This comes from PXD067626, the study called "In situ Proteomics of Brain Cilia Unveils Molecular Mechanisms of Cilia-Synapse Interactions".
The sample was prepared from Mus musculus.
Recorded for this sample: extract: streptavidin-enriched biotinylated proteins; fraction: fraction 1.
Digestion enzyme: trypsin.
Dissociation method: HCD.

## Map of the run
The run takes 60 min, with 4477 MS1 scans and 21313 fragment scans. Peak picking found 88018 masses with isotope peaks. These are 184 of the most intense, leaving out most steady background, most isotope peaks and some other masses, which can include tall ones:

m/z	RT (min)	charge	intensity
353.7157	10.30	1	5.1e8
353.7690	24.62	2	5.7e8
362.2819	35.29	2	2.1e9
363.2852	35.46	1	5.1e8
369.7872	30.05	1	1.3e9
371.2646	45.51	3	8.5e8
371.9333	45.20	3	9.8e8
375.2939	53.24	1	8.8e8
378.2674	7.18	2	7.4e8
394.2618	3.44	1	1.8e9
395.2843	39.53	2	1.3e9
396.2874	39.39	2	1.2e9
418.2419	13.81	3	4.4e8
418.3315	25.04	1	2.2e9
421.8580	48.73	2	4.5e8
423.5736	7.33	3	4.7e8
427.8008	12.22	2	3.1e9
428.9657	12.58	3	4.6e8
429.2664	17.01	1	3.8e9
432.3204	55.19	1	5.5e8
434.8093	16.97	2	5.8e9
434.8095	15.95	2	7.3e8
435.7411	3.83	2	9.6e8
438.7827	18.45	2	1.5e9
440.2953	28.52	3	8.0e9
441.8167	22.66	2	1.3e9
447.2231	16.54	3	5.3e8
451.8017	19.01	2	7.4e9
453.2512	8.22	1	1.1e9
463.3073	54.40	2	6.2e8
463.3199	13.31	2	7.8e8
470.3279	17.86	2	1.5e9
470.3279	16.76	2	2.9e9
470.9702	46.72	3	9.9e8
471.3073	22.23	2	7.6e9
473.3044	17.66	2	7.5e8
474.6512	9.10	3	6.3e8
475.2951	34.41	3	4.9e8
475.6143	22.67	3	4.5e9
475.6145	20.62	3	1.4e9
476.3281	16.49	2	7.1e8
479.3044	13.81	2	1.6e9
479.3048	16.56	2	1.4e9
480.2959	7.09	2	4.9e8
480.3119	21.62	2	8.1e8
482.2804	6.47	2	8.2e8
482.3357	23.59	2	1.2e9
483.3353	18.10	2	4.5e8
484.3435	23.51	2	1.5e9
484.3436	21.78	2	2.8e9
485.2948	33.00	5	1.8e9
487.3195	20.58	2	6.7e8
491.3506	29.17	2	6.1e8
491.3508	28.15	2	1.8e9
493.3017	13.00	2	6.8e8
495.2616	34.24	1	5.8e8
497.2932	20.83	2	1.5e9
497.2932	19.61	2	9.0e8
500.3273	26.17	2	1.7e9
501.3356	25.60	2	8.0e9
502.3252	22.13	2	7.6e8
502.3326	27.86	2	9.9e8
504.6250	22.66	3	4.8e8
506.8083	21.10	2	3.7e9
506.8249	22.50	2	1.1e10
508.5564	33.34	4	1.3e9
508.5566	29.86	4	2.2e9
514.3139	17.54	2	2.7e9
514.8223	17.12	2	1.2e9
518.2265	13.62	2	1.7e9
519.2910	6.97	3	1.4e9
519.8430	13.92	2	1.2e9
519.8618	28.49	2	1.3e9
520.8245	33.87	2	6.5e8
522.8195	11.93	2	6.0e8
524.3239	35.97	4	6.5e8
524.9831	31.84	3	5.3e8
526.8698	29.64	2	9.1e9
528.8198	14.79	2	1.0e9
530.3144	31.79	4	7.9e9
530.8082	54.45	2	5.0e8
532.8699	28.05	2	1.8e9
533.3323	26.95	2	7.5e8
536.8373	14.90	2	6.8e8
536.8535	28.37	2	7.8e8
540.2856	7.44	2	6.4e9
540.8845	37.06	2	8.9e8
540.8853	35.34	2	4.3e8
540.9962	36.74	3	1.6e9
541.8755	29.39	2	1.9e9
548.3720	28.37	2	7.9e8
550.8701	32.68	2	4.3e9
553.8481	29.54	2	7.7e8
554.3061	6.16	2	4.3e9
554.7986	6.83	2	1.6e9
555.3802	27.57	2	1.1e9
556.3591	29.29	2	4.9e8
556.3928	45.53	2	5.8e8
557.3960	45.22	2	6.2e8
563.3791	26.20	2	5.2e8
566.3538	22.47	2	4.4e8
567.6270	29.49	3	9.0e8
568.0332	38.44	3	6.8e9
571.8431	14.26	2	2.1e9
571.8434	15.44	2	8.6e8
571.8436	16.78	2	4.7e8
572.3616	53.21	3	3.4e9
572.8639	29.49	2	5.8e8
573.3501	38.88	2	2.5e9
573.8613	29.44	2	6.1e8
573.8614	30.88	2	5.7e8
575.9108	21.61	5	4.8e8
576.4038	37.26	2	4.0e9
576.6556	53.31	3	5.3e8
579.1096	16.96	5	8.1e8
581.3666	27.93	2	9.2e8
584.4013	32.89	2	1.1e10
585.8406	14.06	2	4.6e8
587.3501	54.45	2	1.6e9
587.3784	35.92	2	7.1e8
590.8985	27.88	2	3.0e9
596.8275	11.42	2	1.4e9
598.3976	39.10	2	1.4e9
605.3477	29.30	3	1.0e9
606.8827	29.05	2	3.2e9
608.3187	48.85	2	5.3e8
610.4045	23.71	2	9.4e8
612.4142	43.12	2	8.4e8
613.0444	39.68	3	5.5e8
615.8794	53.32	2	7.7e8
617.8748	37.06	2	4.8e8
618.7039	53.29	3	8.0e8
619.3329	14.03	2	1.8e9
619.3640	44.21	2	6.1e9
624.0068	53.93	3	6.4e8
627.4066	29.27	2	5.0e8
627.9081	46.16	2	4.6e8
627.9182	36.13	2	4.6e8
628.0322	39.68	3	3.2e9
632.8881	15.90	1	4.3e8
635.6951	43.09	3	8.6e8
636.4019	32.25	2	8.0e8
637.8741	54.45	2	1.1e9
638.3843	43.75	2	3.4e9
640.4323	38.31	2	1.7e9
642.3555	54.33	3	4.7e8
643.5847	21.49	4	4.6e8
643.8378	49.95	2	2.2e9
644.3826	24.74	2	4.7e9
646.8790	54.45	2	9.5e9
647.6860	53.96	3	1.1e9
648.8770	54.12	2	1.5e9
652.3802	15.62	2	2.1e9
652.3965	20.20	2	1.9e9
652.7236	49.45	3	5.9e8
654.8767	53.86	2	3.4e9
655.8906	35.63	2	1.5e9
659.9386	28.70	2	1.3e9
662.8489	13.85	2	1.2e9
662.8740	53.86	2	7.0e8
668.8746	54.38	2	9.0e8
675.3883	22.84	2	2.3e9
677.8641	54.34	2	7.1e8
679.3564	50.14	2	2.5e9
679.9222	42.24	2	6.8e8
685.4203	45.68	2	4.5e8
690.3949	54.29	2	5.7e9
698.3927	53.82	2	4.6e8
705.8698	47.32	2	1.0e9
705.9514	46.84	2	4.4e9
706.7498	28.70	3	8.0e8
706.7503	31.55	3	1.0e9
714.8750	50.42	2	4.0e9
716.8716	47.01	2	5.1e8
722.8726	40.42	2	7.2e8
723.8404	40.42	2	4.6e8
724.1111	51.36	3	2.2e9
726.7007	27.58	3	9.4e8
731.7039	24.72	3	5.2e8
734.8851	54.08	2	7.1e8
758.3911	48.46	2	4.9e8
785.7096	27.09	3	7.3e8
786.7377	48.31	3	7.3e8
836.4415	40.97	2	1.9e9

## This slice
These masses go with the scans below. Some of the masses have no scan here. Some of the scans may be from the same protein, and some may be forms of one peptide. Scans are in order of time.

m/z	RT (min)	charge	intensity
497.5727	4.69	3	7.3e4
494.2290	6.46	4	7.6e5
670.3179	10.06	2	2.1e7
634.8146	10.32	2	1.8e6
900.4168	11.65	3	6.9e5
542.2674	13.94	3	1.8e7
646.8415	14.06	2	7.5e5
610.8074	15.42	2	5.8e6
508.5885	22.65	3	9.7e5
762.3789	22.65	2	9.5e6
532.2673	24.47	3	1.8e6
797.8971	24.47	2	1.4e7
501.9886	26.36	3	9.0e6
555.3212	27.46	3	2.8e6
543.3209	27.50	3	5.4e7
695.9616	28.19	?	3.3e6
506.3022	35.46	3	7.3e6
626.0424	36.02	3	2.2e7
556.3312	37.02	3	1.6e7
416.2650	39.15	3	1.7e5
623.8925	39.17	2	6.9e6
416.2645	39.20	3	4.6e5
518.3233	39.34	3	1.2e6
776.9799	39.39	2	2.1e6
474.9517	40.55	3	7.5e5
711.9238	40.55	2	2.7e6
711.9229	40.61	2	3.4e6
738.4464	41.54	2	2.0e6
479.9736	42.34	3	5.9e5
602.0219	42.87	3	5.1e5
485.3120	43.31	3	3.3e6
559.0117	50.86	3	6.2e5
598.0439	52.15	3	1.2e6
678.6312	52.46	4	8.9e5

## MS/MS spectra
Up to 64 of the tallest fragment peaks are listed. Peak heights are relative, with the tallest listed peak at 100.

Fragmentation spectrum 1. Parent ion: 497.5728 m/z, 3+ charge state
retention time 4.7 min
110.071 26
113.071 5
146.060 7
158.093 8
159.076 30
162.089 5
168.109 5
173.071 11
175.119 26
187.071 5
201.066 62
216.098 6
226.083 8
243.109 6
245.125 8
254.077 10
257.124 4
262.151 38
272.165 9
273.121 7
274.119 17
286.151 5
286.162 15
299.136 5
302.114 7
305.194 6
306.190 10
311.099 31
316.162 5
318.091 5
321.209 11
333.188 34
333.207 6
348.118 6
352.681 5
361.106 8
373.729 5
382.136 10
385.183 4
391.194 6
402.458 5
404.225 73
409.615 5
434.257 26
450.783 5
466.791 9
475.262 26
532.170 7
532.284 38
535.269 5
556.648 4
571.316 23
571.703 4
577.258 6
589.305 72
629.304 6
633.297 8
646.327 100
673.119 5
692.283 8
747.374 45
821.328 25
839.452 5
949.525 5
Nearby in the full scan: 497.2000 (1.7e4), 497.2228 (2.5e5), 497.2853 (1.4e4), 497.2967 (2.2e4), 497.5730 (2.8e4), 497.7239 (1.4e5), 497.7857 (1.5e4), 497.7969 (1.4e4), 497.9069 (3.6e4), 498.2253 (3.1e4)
Putative peptide: (+304.21)-EHVEDEGESR
Confidence: firm
Source protein: Acetyl-CoA carboxylase 1 (Acaca, Q5SWU9)
Identified fragments:
imm H: 110.071
y1-NH3: 158.093
y1: 175.119
y4-NH3^2+: 216.098
y2-NH3: 245.125
y2: 262.151
b2^2+: 286.162
y3: 391.194
b1: 434.257
b2: 571.316
y5: 577.258
y6: 692.283
y7: 821.328

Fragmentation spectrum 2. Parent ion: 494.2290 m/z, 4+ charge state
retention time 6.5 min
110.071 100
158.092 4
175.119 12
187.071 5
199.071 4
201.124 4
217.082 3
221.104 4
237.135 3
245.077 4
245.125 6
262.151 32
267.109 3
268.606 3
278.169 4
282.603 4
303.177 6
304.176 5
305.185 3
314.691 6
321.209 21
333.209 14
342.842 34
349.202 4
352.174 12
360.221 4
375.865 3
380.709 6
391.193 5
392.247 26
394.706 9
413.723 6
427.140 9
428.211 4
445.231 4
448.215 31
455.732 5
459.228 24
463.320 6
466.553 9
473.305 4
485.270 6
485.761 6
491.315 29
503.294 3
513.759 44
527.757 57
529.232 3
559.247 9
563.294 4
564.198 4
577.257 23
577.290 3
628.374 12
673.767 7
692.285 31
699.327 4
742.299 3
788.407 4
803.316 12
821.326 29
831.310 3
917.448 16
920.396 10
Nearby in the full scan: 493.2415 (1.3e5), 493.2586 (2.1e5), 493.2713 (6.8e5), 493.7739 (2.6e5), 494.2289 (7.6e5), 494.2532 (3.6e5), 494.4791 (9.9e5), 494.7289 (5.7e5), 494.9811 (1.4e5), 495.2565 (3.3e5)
Compared with scan 1, the neutral mass is about 483.19 Da heavier. The peaks in common include scan 1's y1, y2, y3, y5, y6 and y7. Moved by the same mass, divided by the ion's charge: that scan's b1 to 917.448 (b5 here), b2^2+ to 527.757 (b6^2+ here).
Putative peptide: (+304.21)-SVHC(+57.02)EHVEDEGESR
Confidence: firm
Source protein: Acetyl-CoA carboxylase 1 (Acaca, Q5SWU9)
Identified fragments:
imm H: 110.071
y1-NH3: 158.092
y1: 175.119
internal EG: 187.071
internal ES-H2O: 199.071
internal ES: 217.082
internal VH: 237.135
internal ED: 245.077
y2-NH3: 245.125
y2: 262.151
internal EH: 267.109
b3^2+: 314.691
b6^3+: 352.174
y3: 391.193
b1: 392.247
b4^2+: 394.706
internal HC(+57.02)E: 427.140
b8^3+: 428.211
y4: 448.215
b5^2+: 459.228
a2: 463.320
b9^3+: 466.553
b2-H2O: 473.305
b2: 491.315
b6^2+: 527.757
y9^2+: 529.232
y5-H2O: 559.247
internal HC(+57.02)EH: 564.198
y5: 577.257
b7^2+: 577.290
b3: 628.374
y11^2+: 673.767
y6: 692.285
b9^2+: 699.327
y12^2+: 742.299
b4: 788.407
y7-H2O: 803.316
y7: 821.326
b5: 917.448
y8: 920.396

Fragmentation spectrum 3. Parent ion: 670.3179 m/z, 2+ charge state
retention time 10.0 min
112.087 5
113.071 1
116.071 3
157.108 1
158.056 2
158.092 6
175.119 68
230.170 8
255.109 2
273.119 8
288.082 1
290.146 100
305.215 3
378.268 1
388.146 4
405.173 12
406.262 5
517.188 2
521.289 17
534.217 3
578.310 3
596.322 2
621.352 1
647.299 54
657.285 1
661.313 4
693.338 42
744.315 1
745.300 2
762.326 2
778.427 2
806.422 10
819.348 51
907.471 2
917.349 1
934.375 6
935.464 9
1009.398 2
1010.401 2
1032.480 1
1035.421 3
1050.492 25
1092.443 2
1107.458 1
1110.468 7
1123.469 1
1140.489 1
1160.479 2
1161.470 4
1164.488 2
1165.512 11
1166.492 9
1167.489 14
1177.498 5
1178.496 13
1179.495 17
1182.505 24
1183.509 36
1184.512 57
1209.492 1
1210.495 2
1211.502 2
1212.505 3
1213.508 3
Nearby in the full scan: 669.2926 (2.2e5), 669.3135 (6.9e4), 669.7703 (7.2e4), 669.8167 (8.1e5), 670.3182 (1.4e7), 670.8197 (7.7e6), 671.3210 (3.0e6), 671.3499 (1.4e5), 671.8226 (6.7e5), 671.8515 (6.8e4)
Putative peptide: (+304.21)-TDGDIEDDR
Confidence: firm
Source protein: Acetyl-CoA carboxylase 1 (Acaca, Q5SWU9)
Identified fragments:
imm R-NH3: 112.087
y1-H2O: 157.108
y1-NH3: 158.092
y1: 175.119
y2-NH3: 273.119
internal DGD: 288.082
y2: 290.146
tag ion: 305.215
a1: 378.268
y3-NH3: 388.146
y3: 405.173
b1: 406.262
y4-NH3: 517.188
b2: 521.289
y4: 534.217
b3: 578.310
y5: 647.299
precursor-H2O^2+: 661.313
b4: 693.338
y6-H2O: 744.315
y6-NH3: 745.300
y6: 762.326
a5: 778.427
b5: 806.422
y7: 819.348
a6: 907.471
y8-NH3: 917.349
y8: 934.375
b6: 935.464
b7-H2O: 1032.480
b7: 1050.492
b8: 1165.512

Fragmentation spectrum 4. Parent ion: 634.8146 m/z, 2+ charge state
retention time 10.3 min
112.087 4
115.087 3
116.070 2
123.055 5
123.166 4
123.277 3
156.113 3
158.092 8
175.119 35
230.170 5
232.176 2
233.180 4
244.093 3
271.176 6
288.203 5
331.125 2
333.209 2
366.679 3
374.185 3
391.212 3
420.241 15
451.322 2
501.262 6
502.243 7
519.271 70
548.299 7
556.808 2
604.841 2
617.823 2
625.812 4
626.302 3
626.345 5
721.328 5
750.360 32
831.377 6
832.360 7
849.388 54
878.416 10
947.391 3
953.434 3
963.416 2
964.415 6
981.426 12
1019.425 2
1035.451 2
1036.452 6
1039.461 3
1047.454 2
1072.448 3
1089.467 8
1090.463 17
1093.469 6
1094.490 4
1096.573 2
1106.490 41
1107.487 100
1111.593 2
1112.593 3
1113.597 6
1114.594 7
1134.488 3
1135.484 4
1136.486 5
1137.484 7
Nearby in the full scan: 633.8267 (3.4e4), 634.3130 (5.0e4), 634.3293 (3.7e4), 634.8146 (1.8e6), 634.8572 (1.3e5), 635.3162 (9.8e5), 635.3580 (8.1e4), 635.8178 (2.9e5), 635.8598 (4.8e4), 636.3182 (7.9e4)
Putative peptide: (+304.21)-DQSDQCLR
Confidence: firm
Source protein: Methylcrotonoyl-CoA carboxylase subunit alpha, mitochondrial (Mccc1, Q99MR8)
Identified fragments:
imm R-NH3: 112.087
y1-NH3: 158.092
y1: 175.119
internal DQ: 244.093
y2-NH3: 271.176
y2: 288.203
internal QSD: 331.125
y3-NH3: 374.185
y3: 391.212
b1: 420.241
y4-H2O: 501.262
y4-NH3: 502.243
y4: 519.271
b2: 548.299
precursor-H2O^2+: 625.812
precursor-NH3^2+: 626.302
y6: 721.328
b4: 750.360
y7-H2O: 831.377
y7-NH3: 832.360
y7: 849.388
b5: 878.416
a6: 953.434
b6-H2O: 963.416
b6: 981.426

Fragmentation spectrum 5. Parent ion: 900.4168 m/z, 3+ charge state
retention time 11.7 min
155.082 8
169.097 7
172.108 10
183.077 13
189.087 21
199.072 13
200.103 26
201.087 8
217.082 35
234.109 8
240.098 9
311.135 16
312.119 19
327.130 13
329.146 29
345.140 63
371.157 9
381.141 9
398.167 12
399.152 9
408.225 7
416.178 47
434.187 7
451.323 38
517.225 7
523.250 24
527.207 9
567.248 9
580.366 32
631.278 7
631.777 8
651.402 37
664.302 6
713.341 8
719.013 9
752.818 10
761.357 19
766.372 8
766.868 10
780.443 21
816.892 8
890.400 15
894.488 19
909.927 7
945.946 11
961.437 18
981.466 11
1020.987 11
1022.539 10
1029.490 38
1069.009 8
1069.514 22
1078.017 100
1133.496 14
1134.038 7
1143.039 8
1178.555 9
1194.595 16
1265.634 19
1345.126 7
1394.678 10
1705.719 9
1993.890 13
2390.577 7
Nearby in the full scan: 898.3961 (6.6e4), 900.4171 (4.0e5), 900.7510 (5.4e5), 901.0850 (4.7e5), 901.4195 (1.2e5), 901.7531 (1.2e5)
Putative peptide: SEQAEPPAAADTHEAGDQNEAEK(+304.21)
Confidence: firm
Source protein: Na(+)/H(+) exchange regulatory cofactor NHE-RF1 (Nherf1, P70441)
Identified fragments:
internal PA: 169.097
internal QA-CO: 172.108
internal AE-H2O: 183.077
a2: 189.087
b2-H2O: 199.072
internal QA: 200.103
internal AE: 201.087
b2: 217.082
internal EQA-H2O: 311.135
b3-H2O: 327.130
internal EQA: 329.146
b3: 345.140
b4-H2O: 398.167
b4-NH3: 399.152
internal PPAAA: 408.225
b4: 416.178
y1: 451.323
internal PPAAAD: 523.250
b5-H2O: 527.207
y2: 580.366
y3: 651.402
y11^2+: 766.372
y11^2+ isotope: 766.868
y4: 780.443
y12^2+: 816.892
y5: 894.488
y14^2+: 909.927
y17-NH3^2+: 1020.987
y6: 1022.539
y17^2+: 1029.490
y18-H2O^2+: 1069.009
y18-NH3^2+: 1069.514
y18^2+: 1078.017
y19-NH3^2+: 1134.038
y8: 1194.595
y9: 1265.634
y10: 1394.678

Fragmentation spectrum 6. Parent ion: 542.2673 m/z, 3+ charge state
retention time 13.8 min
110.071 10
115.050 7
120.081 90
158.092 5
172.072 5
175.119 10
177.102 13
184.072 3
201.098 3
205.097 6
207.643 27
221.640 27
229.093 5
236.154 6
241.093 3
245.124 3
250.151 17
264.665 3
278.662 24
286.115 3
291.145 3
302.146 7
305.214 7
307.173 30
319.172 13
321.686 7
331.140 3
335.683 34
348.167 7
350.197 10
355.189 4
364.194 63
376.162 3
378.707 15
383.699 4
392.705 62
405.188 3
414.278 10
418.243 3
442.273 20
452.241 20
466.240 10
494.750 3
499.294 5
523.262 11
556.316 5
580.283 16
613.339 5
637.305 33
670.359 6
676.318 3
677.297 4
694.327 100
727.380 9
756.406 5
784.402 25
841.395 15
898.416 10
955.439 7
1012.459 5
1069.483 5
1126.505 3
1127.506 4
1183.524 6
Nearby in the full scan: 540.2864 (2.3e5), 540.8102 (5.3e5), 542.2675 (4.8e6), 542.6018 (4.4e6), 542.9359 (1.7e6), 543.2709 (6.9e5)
Putative peptide: (+304.21)-HGGGGGGFGGGGFGSR
Confidence: firm
Source protein: Keratin, type II cytoskeletal 2 epidermal (KRT2, P35908, Homo sapiens) (or a close relative), a common contaminant
Identified fragments:
imm H: 110.071
internal GG: 115.050
imm F: 120.081
y1-NH3: 158.092
internal GGG: 172.072
y1: 175.119
internal GF-CO: 177.102
internal GF: 205.097
b1^2+: 221.640
internal GGGG: 229.093
y2-NH3: 245.124
b2^2+: 250.151
b3^2+: 278.662
y3-NH3: 302.146
tag ion: 305.214
b4^2+: 307.173
y3: 319.172
b5^2+: 335.683
b6-H2O^2+: 355.189
b6^2+: 364.194
b7-H2O^2+: 383.699
b7^2+: 392.705
a1: 414.278
b1: 442.273
y4: 466.240
b9^2+: 494.750
b2: 499.294
y5: 523.262
b3: 556.316
y6: 580.283
b4: 613.339
y7: 637.305
b5: 670.359
y8-H2O: 676.318
y8-NH3: 677.297
y8: 694.327
b6: 727.380
a7: 756.406
b7: 784.402
y9: 841.395
y10: 898.416
y11: 955.439
y12: 1012.459
y13: 1069.483
y14: 1126.505
y14 isotope: 1127.506
y15: 1183.524

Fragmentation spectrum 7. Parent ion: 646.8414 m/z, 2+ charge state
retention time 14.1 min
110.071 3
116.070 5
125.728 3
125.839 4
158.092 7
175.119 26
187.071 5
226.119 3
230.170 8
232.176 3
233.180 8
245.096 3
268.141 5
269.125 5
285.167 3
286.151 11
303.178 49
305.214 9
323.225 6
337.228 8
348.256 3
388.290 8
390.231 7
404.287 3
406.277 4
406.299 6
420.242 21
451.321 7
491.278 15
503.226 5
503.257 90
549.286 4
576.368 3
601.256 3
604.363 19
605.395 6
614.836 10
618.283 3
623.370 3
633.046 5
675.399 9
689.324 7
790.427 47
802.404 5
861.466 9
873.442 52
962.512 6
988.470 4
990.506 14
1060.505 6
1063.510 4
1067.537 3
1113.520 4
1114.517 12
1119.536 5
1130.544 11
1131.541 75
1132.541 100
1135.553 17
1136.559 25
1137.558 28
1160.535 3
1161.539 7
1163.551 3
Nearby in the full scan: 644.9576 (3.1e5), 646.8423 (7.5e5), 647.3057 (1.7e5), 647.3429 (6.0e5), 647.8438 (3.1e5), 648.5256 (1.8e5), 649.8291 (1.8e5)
Putative peptide: (+304.21)-DAIADAEQR
Confidence: firm
Source protein: Keratin, type II cytoskeletal 2 epidermal (KRT2, P35908, Homo sapiens) (or a close relative), a common contaminant
Identified fragments:
y1-NH3: 158.092
y1: 175.119
internal AD: 187.071
y2-H2O: 285.167
y2-NH3: 286.151
y2: 303.178
tag ion: 305.214
b1: 420.242
b2: 491.278
y4: 503.257
a3: 576.368
y5-NH3: 601.256
b3: 604.363
y5: 618.283
b4: 675.399
y6: 689.324
b5: 790.427
y7: 802.404
b6: 861.466
y8: 873.442
a7: 962.512
b7: 990.506

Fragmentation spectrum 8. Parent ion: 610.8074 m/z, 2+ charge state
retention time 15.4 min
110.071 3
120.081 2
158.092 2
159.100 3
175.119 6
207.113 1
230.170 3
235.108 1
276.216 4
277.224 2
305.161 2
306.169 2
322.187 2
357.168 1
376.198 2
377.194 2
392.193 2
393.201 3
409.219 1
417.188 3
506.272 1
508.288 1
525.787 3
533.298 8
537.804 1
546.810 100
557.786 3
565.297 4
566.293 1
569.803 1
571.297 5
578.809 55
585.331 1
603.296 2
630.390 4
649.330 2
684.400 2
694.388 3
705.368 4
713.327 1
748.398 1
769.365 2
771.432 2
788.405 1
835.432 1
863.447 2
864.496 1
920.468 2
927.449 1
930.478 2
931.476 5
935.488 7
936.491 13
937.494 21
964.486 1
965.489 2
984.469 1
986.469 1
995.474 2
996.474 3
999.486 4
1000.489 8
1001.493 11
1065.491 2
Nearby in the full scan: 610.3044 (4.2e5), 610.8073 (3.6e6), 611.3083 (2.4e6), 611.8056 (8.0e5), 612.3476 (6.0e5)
Putative peptide: (+304.21)-M(+15.99)GGM(+15.99)VSFR
Confidence: good
Source protein: Acetyl-CoA carboxylase 1 (Acaca, Q5SWU9)
Identified fragments:
imm F: 120.081
y1-NH3: 158.092
y1: 175.119
y2-NH3: 305.161
y2: 322.187
y3-NH3: 392.193
y3: 409.219
y4: 508.288
b3: 566.293
precursor-CH4SO^2+: 578.809
b4-CH4SO: 649.330
y7-CH4SO: 705.368
b4: 713.327
b5-CH4SO: 748.398
y7: 769.365
b6-CH4SO: 835.432

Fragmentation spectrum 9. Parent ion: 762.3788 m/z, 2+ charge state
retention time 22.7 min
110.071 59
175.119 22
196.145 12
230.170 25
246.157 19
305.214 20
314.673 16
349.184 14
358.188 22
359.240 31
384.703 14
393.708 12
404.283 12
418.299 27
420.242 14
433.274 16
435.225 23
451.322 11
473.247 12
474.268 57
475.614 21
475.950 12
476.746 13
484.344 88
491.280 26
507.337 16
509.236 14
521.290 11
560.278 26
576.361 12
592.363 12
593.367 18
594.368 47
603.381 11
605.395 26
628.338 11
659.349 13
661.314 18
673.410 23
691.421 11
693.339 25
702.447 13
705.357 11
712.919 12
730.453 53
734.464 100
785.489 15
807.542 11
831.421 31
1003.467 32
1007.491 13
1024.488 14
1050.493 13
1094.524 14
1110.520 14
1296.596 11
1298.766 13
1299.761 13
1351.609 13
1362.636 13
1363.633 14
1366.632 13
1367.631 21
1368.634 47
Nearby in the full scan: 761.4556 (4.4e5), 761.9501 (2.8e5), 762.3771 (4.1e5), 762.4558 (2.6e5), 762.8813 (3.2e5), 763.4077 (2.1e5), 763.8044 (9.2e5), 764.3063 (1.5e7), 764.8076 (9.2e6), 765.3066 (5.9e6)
Compared with scan 3, the neutral mass is about 184.12 Da heavier. Shared peaks include scan 3's b2, b4 and b7. Moved by the same mass: that scan's y1 to 359.240 (y3 here), y2 to 474.268 (y4 here), y5 to 831.421 (y7 here), y7 to 1003.467 (y9 here).
Putative peptide: (+304.21)-TDGDIEDDRLA
Confidence: firm
Source protein: Acetyl-CoA carboxylase 1 (Acaca, Q5SWU9)
Identified fragments:
tag ion: 305.214
y3: 359.240
y4: 474.268
b2: 521.290
b9^2+: 661.314
b4: 693.339
y7: 831.421
y9: 1003.467
b7: 1050.493

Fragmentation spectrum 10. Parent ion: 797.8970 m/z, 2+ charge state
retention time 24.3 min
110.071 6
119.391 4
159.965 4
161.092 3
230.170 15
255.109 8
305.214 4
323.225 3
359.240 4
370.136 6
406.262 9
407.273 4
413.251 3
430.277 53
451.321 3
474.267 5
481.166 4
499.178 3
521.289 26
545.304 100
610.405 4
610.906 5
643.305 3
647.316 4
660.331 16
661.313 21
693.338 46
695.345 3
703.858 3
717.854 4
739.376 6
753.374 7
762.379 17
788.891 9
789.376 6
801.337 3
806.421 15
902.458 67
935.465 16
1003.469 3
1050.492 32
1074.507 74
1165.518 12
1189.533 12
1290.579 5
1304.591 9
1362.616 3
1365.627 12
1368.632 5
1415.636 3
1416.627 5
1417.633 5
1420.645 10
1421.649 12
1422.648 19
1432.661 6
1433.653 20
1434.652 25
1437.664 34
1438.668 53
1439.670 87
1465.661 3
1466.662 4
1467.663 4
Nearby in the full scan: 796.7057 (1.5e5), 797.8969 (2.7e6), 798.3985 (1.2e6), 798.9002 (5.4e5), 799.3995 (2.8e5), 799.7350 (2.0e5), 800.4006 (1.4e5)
Against scan 9, the neutral mass is about 71.04 Da heavier. Shared peaks include scan 9's b2, b4, b7 and b9^2+. Shifted by that mass: scan 9's y3 to 430.277 (y4 here), y4 to 545.304 (y5 here), y7 to 902.458 (y8 here), y9 to 1074.507 (y10 here).
Putative peptide: (+304.21)-TDGDIEDDRLAA
Confidence: firm
Source protein: Acetyl-CoA carboxylase 1 (Acaca, Q5SWU9)
Identified fragments:
y2: 161.092
tag ion: 305.214
b1: 406.262
y4-NH3: 413.251
y4: 430.277
b2: 521.289
y5: 545.304
y6-NH3: 643.305
y6: 660.331
b9^2+: 661.313
b4: 693.338
b10^2+: 717.854
b11^2+: 753.374
precursor-H2O^2+: 788.891
y7: 789.376
b5: 806.421
y8: 902.458
b6: 935.465
b7: 1050.492
y10: 1074.507
b8: 1165.518
y11: 1189.533
b9-NH3: 1304.591

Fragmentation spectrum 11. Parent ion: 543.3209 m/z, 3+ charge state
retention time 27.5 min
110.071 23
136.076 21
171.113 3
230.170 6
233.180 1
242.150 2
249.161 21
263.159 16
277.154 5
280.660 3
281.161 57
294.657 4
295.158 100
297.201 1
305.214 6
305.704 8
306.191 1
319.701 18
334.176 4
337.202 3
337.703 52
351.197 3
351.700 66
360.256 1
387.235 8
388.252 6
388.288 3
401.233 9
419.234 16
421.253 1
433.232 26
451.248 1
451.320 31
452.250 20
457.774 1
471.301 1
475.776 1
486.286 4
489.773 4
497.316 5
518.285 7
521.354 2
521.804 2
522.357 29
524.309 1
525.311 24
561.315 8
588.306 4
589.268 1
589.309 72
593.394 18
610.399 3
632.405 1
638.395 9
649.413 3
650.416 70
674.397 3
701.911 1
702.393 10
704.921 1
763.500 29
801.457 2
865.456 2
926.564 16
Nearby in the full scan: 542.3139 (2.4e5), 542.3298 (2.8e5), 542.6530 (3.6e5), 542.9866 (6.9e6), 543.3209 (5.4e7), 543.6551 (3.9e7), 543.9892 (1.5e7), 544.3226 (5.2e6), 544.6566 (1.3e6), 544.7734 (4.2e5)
Putative peptide: (+304.21)-M(+15.99)HLYLGAAK(+304.21)
Confidence: firm
Source protein: Acetyl-CoA carboxylase 1 (Acaca, Q5SWU9) (or a close relative)
Identified fragments:
imm H: 110.071
imm Y: 136.076
internal LG: 171.113
internal LGA: 242.150
internal LY-CO: 249.161
internal LY: 277.154
b2^2+: 295.158
y3^2+: 297.201
tag ion: 305.214
internal YLG: 334.176
b3^2+: 351.700
b4^2+: 433.232
y1: 451.320
b1: 452.250
b5^2+: 489.773
b6^2+: 518.285
y2: 522.357
b2-CH4SO: 525.311
a2: 561.315
b2: 589.309
y3: 593.394
y4-H2O: 632.405
b3-CH4SO: 638.395
y4: 650.416
a3: 674.397
b3: 702.393
y5: 763.500
b4-CH4SO: 801.457
b4: 865.456
y6: 926.564

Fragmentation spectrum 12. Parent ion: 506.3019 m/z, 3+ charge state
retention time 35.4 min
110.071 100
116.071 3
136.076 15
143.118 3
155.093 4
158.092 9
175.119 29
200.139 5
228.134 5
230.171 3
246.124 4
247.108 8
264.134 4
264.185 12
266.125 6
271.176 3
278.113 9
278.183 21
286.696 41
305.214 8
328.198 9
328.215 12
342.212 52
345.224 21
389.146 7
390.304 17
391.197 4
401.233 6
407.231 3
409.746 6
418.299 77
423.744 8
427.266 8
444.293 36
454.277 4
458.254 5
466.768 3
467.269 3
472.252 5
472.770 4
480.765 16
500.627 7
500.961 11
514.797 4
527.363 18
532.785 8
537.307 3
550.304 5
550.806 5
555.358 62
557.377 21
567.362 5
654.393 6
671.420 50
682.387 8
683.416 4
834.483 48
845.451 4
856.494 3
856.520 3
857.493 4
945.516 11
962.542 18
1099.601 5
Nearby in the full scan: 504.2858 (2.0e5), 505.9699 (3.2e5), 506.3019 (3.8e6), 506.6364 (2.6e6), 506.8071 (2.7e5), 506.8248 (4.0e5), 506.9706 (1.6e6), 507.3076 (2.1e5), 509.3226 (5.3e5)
Putative peptide: (+304.21)-LHQYNIVGLR
Confidence: firm
Source protein: Methylcrotonoyl-CoA carboxylase subunit alpha, mitochondrial (Mccc1, Q99MR8)
Identified fragments:
imm H: 110.071
imm Y: 136.076
y1-NH3: 158.092
y1: 175.119
internal NI-CO: 200.139
internal NI: 228.134
internal HQ: 266.125
y2-NH3: 271.176
internal YN: 278.113
b2^2+: 278.183
tag ion: 305.214
y3-NH3: 328.198
b3^2+: 342.212
y3: 345.224
a1: 390.304
internal YNI: 391.197
b1: 418.299
b4^2+: 423.744
y4-NH3: 427.266
y4: 444.293
b5-NH3^2+: 472.252
b5^2+: 480.765
precursor-NH3^3+: 500.627
precursor-NH3^3+ isotope: 500.961
a2: 527.363
b6^2+: 537.307
y9^2+: 550.304
y9^2+ isotope: 550.806
b2: 555.358
y5: 557.377
y6-NH3: 654.393
y6: 671.420
b3: 683.416
y7: 834.483
y8-NH3: 945.516
y8: 962.542
y9: 1099.601

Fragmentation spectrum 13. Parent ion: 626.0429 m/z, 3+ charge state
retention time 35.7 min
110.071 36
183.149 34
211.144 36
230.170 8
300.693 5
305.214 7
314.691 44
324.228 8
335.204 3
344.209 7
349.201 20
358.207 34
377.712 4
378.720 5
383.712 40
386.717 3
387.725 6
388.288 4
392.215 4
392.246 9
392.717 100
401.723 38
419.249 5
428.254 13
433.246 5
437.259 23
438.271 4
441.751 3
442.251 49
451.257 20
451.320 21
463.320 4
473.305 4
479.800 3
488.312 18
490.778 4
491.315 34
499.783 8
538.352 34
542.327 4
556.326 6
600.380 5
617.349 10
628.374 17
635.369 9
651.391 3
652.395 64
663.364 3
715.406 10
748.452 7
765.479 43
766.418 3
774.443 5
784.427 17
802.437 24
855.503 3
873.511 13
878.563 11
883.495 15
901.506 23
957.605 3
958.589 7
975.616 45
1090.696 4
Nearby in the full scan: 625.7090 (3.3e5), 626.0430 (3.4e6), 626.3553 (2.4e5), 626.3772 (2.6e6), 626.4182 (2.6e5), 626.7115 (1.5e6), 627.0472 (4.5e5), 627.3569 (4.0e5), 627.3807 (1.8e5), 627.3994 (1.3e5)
Putative peptide: (+304.21)-SVHSSVPLLNSK(+304.21)
Confidence: firm
Source protein: Acetyl-CoA carboxylase 1 (Acaca, Q5SWU9)
Identified fragments:
imm H: 110.071
internal PL-CO: 183.149
internal PL: 211.144
tag ion: 305.214
b3^2+: 314.691
internal PLL: 324.228
b4-H2O^2+: 349.201
b4^2+: 358.207
b1: 392.246
b5-H2O^2+: 392.717
b5^2+: 401.723
internal PLLN: 438.271
b6-H2O^2+: 442.251
b6^2+: 451.257
y1: 451.320
a2: 463.320
b2-H2O: 473.305
y6-NH3^2+: 479.800
y6^2+: 488.312
b7-H2O^2+: 490.778
b2: 491.315
b7^2+: 499.783
y2: 538.352
b8^2+: 556.326
a3: 600.380
b3: 628.374
y3-NH3: 635.369
y3: 652.395
b4: 715.406
y4-NH3: 748.452
y4: 765.479
a5: 774.443
b5-H2O: 784.427
b5: 802.437
a6: 873.511
y5: 878.563
b6-H2O: 883.495
b6: 901.506
y6-H2O: 957.605
y6-NH3: 958.589
y6: 975.616

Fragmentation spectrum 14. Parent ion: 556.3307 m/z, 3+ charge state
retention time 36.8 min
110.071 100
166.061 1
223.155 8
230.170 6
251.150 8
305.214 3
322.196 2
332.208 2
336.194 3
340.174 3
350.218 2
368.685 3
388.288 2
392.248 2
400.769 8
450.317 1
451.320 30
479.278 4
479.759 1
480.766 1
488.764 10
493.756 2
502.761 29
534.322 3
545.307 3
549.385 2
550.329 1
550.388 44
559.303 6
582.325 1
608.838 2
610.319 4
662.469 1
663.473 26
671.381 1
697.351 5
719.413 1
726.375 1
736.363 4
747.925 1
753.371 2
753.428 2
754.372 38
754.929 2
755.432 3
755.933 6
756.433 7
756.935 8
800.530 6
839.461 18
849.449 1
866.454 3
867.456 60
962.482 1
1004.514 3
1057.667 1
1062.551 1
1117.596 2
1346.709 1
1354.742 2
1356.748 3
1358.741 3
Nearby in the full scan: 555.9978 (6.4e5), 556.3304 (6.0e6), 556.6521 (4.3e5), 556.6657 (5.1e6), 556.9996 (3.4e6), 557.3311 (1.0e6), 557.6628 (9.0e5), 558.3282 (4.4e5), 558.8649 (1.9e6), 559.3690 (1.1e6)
Putative peptide: (+304.21)-SSMSGLHLVK(+304.21)
Confidence: firm
Source protein: Acetyl-CoA carboxylase 1 (Acaca, Q5SWU9)
Identified fragments:
imm H: 110.071
internal LH-CO: 223.155
internal LH: 251.150
tag ion: 305.214
internal HLV: 350.218
b1: 392.248
y4^2+: 400.769
y1: 451.320
b2: 479.278
b7-H2O^2+: 493.756
b7^2+: 502.761
precursor-H2O^3+: 550.329
y2: 550.388
b8^2+: 559.303
a3: 582.325
b9^2+: 608.838
b3: 610.319
y3: 663.473
b4: 697.351
a5: 726.375
b5-H2O: 736.363
b5: 754.372
y4: 800.530
a6: 839.461
b6-H2O: 849.449
b6: 867.456
b7: 1004.514
y7: 1057.667
b8: 1117.596

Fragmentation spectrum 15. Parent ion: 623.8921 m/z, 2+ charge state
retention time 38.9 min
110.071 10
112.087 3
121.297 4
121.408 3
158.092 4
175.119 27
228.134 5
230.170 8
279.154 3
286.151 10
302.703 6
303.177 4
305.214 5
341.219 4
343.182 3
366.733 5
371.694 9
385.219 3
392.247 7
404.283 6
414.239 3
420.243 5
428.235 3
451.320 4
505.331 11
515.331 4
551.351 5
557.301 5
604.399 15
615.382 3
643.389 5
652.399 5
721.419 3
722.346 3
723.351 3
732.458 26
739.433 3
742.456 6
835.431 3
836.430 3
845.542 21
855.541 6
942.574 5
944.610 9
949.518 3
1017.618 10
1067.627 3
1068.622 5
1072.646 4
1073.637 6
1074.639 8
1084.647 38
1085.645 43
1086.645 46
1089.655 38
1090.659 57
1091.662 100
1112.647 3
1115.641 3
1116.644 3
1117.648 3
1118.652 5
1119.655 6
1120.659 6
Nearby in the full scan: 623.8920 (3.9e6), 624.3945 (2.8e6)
Putative peptide: (+304.21)-SIVQLVQR
Confidence: firm
Source protein: Acetyl-CoA carboxylase 1 (Acaca, Q5SWU9) (or a close relative)
Identified fragments:
imm R-NH3: 112.087
y1-NH3: 158.092
y1: 175.119
y2-NH3: 286.151
y2: 303.177
tag ion: 305.214
internal IVQ: 341.219
y3-NH3: 385.219
b1: 392.247
b2: 505.331
y4: 515.331
b3: 604.399
precursor-NH3^2+: 615.382
y5: 643.389
b4: 732.458
y6: 742.456
b5: 845.542
y7: 855.541
b6: 944.610

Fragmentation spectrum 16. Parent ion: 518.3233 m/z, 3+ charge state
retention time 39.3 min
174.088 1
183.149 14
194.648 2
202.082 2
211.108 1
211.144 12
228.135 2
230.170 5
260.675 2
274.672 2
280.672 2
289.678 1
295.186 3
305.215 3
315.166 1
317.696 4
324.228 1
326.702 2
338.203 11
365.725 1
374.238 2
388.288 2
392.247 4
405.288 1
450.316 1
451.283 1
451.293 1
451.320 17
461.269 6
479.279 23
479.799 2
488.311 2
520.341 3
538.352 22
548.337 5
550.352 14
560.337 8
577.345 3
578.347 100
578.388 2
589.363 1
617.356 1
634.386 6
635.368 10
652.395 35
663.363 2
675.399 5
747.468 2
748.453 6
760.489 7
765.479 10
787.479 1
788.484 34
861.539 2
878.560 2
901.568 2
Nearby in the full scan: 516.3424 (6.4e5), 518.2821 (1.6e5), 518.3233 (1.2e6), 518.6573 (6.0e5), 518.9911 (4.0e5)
Relative to scan 13, the neutral mass is about 323.16 Da lighter. Shared peaks include that scan's b1, y1, y2, y3, y4, y5 and y6^2+. Shifted by that mass: that scan's b5 to 479.279 (b2 here), b6 to 578.347 (b3 here).
Putative peptide: (+304.21)-SSVPLLNSK(+304.21)
Confidence: firm
Source protein: Acetyl-CoA carboxylase 1 (Acaca, Q5SWU9)
Identified fragments:
internal NS-CO: 174.088
internal PL-CO: 183.149
internal NS: 202.082
internal PL: 211.144
internal LN: 228.135
y2-H2O^2+: 260.675
tag ion: 305.215
internal LNS: 315.166
y3-H2O^2+: 317.696
internal PLL: 324.228
y3^2+: 326.702
y4-H2O^2+: 374.238
b1: 392.247
a2: 451.283
y1: 451.320
b2-H2O: 461.269
b2: 479.279
y6-NH3^2+: 479.799
y6^2+: 488.311
y2-H2O: 520.341
y2: 538.352
a3: 550.352
b3-H2O: 560.337
b3: 578.347
y3-H2O: 634.386
y3-NH3: 635.368
y3: 652.395
b4: 675.399
y4-H2O: 747.468
y4-NH3: 748.453
a5: 760.489
y4: 765.479
b5: 788.484
y5-NH3: 861.539
y5: 878.560
b6: 901.568

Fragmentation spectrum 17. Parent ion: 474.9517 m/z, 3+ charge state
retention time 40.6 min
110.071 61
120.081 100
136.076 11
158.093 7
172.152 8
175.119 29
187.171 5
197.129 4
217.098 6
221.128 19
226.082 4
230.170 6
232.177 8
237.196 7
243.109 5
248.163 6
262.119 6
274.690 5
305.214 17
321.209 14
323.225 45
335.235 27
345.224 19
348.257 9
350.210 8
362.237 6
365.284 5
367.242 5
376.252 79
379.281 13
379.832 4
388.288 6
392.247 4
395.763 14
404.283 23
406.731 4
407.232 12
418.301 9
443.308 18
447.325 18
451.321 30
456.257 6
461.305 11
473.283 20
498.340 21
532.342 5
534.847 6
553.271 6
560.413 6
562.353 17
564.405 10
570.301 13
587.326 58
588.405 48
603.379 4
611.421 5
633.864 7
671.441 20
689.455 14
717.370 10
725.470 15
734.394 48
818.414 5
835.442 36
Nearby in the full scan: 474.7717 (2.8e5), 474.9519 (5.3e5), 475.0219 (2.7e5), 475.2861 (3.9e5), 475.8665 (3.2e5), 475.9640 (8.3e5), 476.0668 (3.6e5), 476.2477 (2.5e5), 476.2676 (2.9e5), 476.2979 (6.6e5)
Putative peptide: (+304.21)-AVITFNQGLR
Confidence: firm
Source protein: Acetyl-coenzyme A synthetase 2-like, mitochondrial (Acss1, Q99NB1)
Identified fragments:
imm F: 120.081
y1-NH3: 158.093
y1: 175.119
internal NQ: 243.109
internal FN: 262.119
tag ion: 305.214
y3: 345.224
a1: 348.257
b1: 376.252
a2: 447.325
y4-NH3: 456.257
y4: 473.283
a3: 560.413
y5-NH3: 570.301
y5: 587.326
b3: 588.405
b4-H2O: 671.441
b4: 689.455
y6-NH3: 717.370
y6: 734.394
y7-NH3: 818.414
y7: 835.442

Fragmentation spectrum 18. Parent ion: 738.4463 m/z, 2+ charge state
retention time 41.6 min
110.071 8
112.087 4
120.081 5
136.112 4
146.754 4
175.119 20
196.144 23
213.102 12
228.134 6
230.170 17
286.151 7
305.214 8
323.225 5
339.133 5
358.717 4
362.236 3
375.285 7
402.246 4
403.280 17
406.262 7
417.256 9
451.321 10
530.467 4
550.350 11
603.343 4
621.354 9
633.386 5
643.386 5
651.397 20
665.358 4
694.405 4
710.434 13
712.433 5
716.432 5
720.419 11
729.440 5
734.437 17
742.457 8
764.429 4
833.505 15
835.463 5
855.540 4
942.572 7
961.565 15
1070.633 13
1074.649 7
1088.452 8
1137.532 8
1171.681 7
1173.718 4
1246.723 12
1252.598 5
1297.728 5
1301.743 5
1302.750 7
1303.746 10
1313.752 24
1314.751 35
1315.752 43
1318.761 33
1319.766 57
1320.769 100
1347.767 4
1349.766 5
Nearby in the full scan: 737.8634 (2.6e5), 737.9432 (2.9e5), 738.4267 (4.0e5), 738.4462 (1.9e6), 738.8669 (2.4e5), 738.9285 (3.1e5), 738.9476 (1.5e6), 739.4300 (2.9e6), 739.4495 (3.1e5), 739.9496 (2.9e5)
Against scan 15, the neutral mass is about 229.11 Da heavier. The peaks in common include that scan's y1, y5, y6 and y7. Shifted by that mass: scan 15's b1 to 621.354 (b3 here), b2 to 734.437 (b4 here), b3 to 833.505 (b5 here), b4 to 961.565 (b6 here), b5 to 1074.649 (b7 here).
Putative peptide: (+304.21)-TQSIVQLVQR
Confidence: firm
Source protein: Acetyl-CoA carboxylase 1 (Acaca, Q5SWU9) (or a close relative)
Identified fragments:
imm R-NH3: 112.087
y1: 175.119
y2-NH3: 286.151
tag ion: 305.214
y3: 402.246
b1: 406.262
b3-H2O: 603.343
b3: 621.354
y5: 643.386
b4-H2O: 716.432
precursor-H2O^2+: 729.440
b4: 734.437
y6: 742.457
b5: 833.505
y7: 855.540
y8: 942.572
b6: 961.565
y9: 1070.633
b7: 1074.649
b8: 1173.718

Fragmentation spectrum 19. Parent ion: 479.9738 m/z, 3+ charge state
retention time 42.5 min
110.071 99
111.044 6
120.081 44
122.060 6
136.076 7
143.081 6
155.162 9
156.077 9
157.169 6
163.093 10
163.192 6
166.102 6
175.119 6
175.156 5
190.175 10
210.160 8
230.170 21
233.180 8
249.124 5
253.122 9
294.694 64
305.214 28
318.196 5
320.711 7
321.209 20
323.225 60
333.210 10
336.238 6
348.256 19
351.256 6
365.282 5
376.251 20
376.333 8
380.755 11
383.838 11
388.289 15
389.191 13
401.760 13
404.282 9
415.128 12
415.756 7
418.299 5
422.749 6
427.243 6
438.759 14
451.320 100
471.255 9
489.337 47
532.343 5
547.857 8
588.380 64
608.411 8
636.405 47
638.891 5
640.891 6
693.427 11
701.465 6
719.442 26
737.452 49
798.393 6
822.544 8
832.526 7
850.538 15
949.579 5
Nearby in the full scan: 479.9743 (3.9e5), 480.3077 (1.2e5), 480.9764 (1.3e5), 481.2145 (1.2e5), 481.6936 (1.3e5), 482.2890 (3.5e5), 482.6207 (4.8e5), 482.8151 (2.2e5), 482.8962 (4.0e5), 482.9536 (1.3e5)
Putative peptide: (+304.21)-ALFTIHK(+304.21)
Confidence: firm
Source protein: Nck-associated protein 1 (Nckap1, P28660)
Identified fragments:
imm H: 110.071
imm F: 120.081
internal FT: 249.124
y2^2+: 294.694
tag ion: 305.214
a1: 348.256
b1: 376.251
y4^2+: 401.760
y1: 451.320
b2: 489.337
y2: 588.380
a3: 608.411
b3: 636.405
y3: 701.465
b4-H2O: 719.442
b4: 737.452
a5: 822.544
b5-H2O: 832.526
b5: 850.538
y5: 949.579

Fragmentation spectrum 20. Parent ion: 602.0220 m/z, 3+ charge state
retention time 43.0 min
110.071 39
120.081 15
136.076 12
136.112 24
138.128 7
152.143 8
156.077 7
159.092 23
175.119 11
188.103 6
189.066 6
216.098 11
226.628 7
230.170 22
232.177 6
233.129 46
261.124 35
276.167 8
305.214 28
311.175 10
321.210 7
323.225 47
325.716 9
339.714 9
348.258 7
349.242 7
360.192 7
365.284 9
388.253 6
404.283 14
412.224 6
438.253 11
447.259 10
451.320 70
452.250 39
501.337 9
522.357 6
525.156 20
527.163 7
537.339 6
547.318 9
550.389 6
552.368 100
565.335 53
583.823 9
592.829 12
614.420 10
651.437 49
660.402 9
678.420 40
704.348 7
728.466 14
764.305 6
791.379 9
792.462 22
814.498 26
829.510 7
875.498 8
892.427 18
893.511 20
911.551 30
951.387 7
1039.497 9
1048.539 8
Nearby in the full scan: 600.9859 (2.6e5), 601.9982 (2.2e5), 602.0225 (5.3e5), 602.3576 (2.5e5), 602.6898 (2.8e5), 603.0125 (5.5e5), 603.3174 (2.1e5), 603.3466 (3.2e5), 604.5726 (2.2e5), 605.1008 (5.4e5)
Putative peptide: (+304.21)-M(+15.99)LINTPYVTK(+304.21)
Confidence: firm
Source protein: Acetyl-CoA carboxylase 1 (Acaca, Q5SWU9) (or a close relative)
Identified fragments:
imm Y: 136.076
internal NT-CO: 188.103
internal NT: 216.098
internal PY-CO: 233.129
internal PY: 261.124
tag ion: 305.214
internal PYV: 360.192
y1: 451.320
b1: 452.250
b2-CH4SO: 501.337
a2: 537.339
b2-H2O: 547.318
y2: 552.368
b2: 565.335
b3-CH4SO: 614.420
y3: 651.437
b3-H2O: 660.402
b3: 678.420
b4-CH4SO: 728.466
b4: 792.462
y4: 814.498
b5-CH4SO: 829.510
b5-H2O: 875.498
b5: 893.511
y5: 911.551

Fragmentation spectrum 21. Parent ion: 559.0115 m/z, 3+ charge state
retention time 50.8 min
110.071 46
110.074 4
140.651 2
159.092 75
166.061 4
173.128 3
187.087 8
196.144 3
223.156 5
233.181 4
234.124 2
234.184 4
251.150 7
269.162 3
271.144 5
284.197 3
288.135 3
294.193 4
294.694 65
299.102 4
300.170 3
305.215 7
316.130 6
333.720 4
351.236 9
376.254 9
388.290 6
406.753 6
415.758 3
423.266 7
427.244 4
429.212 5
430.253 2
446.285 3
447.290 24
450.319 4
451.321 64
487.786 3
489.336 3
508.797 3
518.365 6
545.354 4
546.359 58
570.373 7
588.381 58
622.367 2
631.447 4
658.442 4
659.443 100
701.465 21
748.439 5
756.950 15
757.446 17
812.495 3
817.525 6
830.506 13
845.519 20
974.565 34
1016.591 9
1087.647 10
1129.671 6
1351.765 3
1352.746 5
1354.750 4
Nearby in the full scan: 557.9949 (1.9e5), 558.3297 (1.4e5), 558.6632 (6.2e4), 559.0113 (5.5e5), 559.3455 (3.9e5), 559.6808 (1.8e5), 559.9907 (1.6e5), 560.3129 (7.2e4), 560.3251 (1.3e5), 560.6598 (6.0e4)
Putative peptide: (+304.21)-AAVLWELHK(+304.21)
Confidence: firm
Source protein: Alcohol dehydrogenase 1 (Adh1, P00329)
Identified fragments:
imm H: 110.071
imm W: 159.092
internal LH-CO: 223.156
internal LH: 251.150
internal AVL: 284.197
internal WE-CO: 288.135
y2^2+: 294.694
internal LW: 300.170
tag ion: 305.215
internal WE: 316.130
y3^2+: 351.236
b1: 376.254
y4-H2O^2+: 406.753
y4^2+: 415.758
internal LWE: 429.212
b2: 447.290
y1: 451.321
y5^2+: 508.797
a3: 518.365
b3: 546.359
y2-H2O: 570.373
y2: 588.381
a4: 631.447
b4: 659.443
y3: 701.465
y4-H2O: 812.495
a5: 817.525
y4: 830.506
b5: 845.519
b6: 974.565
y5: 1016.591
b7: 1087.647
y6: 1129.671

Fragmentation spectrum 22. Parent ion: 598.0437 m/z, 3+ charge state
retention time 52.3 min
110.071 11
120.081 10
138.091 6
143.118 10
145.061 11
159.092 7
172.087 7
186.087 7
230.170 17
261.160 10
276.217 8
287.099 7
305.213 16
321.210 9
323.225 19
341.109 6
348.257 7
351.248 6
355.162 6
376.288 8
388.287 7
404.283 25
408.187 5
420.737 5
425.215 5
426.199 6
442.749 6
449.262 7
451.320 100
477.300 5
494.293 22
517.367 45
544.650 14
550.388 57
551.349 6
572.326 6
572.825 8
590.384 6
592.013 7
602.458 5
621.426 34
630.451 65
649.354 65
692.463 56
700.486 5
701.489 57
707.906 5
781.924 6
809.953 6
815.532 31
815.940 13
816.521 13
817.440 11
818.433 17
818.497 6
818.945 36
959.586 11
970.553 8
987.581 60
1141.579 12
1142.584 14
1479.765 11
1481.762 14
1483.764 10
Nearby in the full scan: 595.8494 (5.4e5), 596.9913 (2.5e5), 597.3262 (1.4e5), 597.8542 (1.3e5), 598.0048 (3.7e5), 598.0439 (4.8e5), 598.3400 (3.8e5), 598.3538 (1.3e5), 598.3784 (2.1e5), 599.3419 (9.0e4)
Putative peptide: (+304.21)-VLIANN(+0.98)GIAAVK(+304.21)
Confidence: fair
Alternative assignments: (+304.21)-VLIAN(+0.98)NGIAAVK(+304.21) - speculative
Source protein: Acetyl-CoA carboxylase 1 (Acaca, Q5SWU9) (or a close relative)
Identified fragments for the first candidate:
internal AN: 186.087
internal NN(+0.98)G: 287.099
tag ion: 305.213
a1: 376.288
b1: 404.283
y1: 451.320
b2: 517.367
y2: 550.388
a3: 602.458
y3: 621.426
b3: 630.451
y4: 692.463
b4: 701.489
b5: 815.532
a7: 959.586
b7-NH3: 970.553
b7: 987.581

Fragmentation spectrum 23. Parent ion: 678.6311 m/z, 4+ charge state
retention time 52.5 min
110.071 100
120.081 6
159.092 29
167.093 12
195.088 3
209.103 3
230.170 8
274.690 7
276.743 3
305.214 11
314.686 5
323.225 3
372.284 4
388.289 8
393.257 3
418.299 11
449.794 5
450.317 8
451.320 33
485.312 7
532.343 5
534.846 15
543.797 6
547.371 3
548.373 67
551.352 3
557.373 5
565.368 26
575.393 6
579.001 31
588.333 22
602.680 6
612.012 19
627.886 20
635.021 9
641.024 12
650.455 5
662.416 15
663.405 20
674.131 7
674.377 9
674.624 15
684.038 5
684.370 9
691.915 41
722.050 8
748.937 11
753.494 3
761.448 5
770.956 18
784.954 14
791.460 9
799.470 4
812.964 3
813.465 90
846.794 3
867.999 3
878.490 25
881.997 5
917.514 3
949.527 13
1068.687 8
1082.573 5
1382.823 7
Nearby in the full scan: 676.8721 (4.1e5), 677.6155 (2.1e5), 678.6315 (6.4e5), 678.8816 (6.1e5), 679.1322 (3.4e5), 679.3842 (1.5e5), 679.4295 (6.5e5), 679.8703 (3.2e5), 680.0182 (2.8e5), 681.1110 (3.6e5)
Putative peptide: (+304.21)-RIPVQAVWAGWGHASENPK(+304.21)
Confidence: firm
Source protein: Acetyl-CoA carboxylase 1 (Acaca, Q5SWU9) (or a close relative)
Identified fragments:
imm H: 110.071
imm W: 159.092
internal GH-CO: 167.093
internal GH: 195.088
internal HA: 209.103
y2^2+: 274.690
tag ion: 305.214
b5^2+: 449.794
y1: 451.320
b6^2+: 485.312
b7^2+: 534.846
y7^2+: 543.797
y2: 548.373
b2-NH3: 557.373
b13^3+: 588.333
b14^3+: 612.012
b8^2+: 627.886
b15^3+: 641.024
y3: 662.416
b9^2+: 663.405
precursor-H2O^4+: 674.131
precursor-NH3^4+: 674.377
precursor-NH3^4+ isotope: 674.624
b16^3+: 684.038
b16^3+ isotope: 684.370
b10^2+: 691.915
b17^3+: 722.050
b4-NH3: 753.494
b11^2+: 784.954
y4: 791.460
b12^2+: 813.465
y5: 878.490
b13^2+: 881.997
b14^2+: 917.514
y6: 949.527
b7: 1068.687
b17^2+: 1082.573
b10: 1382.823

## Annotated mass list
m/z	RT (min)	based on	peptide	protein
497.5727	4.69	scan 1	(+304.21)-EHVEDEGESR	Acaca
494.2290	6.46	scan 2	(+304.21)-SVHC(+57.02)EHVEDEGESR	Acaca
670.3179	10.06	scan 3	(+304.21)-TDGDIEDDR	Acaca
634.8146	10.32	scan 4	(+304.21)-DQSDQCLR	Mccc1
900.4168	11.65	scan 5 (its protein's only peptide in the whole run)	SEQAEPPAAADTHEAGDQNEAEK(+304.21)	Nherf1 (rests on one peptide)
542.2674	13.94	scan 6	(+304.21)-HGGGGGGFGGGGFGSR	KRT2 of Homo sapiens (or a close relative), a contaminant
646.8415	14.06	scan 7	(+304.21)-DAIADAEQR	KRT2 of Homo sapiens (or a close relative), a contaminant
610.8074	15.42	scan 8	(+304.21)-M(+15.99)GGM(+15.99)VSFR	Acaca
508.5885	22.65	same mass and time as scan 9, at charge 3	(+304.21)-TDGDIEDDRLA	Acaca
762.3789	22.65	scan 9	(+304.21)-TDGDIEDDRLA	Acaca
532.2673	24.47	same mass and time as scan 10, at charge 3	(+304.21)-TDGDIEDDRLAA	Acaca
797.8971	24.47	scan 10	(+304.21)-TDGDIEDDRLAA	Acaca
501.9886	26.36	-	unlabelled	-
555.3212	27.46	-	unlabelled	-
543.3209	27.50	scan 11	(+304.21)-M(+15.99)HLYLGAAK(+304.21)	Acaca (or a close relative)
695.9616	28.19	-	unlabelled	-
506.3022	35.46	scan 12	(+304.21)-LHQYNIVGLR	Mccc1
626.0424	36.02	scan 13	(+304.21)-SVHSSVPLLNSK(+304.21)	Acaca
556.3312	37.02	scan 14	(+304.21)-SSMSGLHLVK(+304.21)	Acaca
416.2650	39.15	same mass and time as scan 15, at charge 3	(+304.21)-SIVQLVQR	Acaca (or a close relative)
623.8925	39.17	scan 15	(+304.21)-SIVQLVQR	Acaca (or a close relative)
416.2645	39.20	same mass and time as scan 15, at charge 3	(+304.21)-SIVQLVQR	Acaca (or a close relative)
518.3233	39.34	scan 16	(+304.21)-SSVPLLNSK(+304.21)	Acaca
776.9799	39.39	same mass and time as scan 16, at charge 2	(+304.21)-SSVPLLNSK(+304.21)	Acaca
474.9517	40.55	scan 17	(+304.21)-AVITFNQGLR	Acss1
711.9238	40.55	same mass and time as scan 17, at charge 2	(+304.21)-AVITFNQGLR	Acss1
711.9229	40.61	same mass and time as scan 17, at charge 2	(+304.21)-AVITFNQGLR	Acss1
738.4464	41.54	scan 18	(+304.21)-TQSIVQLVQR	Acaca (or a close relative)
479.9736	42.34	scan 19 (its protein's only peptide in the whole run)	(+304.21)-ALFTIHK(+304.21)	Nckap1 (rests on one peptide)
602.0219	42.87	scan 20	(+304.21)-M(+15.99)LINTPYVTK(+304.21)	Acaca (or a close relative)
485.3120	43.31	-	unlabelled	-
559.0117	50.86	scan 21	(+304.21)-AAVLWELHK(+304.21)	Adh1
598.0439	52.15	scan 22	(+304.21)-VLIANN(+0.98)GIAAVK(+304.21) (site uncertain)	Acaca (or a close relative)
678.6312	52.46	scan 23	(+304.21)-RIPVQAVWAGWGHASENPK(+304.21)	Acaca (or a close relative)

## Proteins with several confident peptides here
- Scans 1, 2, 3, 8, 9, 10, 11, 13, 14, 15, 16, 18, 20, 22 and 23: 15 peptides of Acetyl-CoA carboxylase 1 (Acaca, Q5SWU9). These scans cover residues 76-85, 120-131, 198-216, 964-973, 1232-1239, 1294-1305, 1400-1408, 1570-1579, 1765-1778 and 1904-1915 of its 2345 residues. 6 of the peptides could also come from a close relative.
- Scans 4 and 12: 2 peptides of Methylcrotonoyl-CoA carboxylase subunit alpha, mitochondrial (Mccc1, Q99MR8). These scans cover residues 181-188 and 451-460 of its 717 residues.
- Scans 6 and 7: 2 peptides of Keratin, type II cytoskeletal 2 epidermal (KRT2, P35908, Homo sapiens), a common contaminant. These scans cover residues 46-61 and 422-430 of its 639 residues.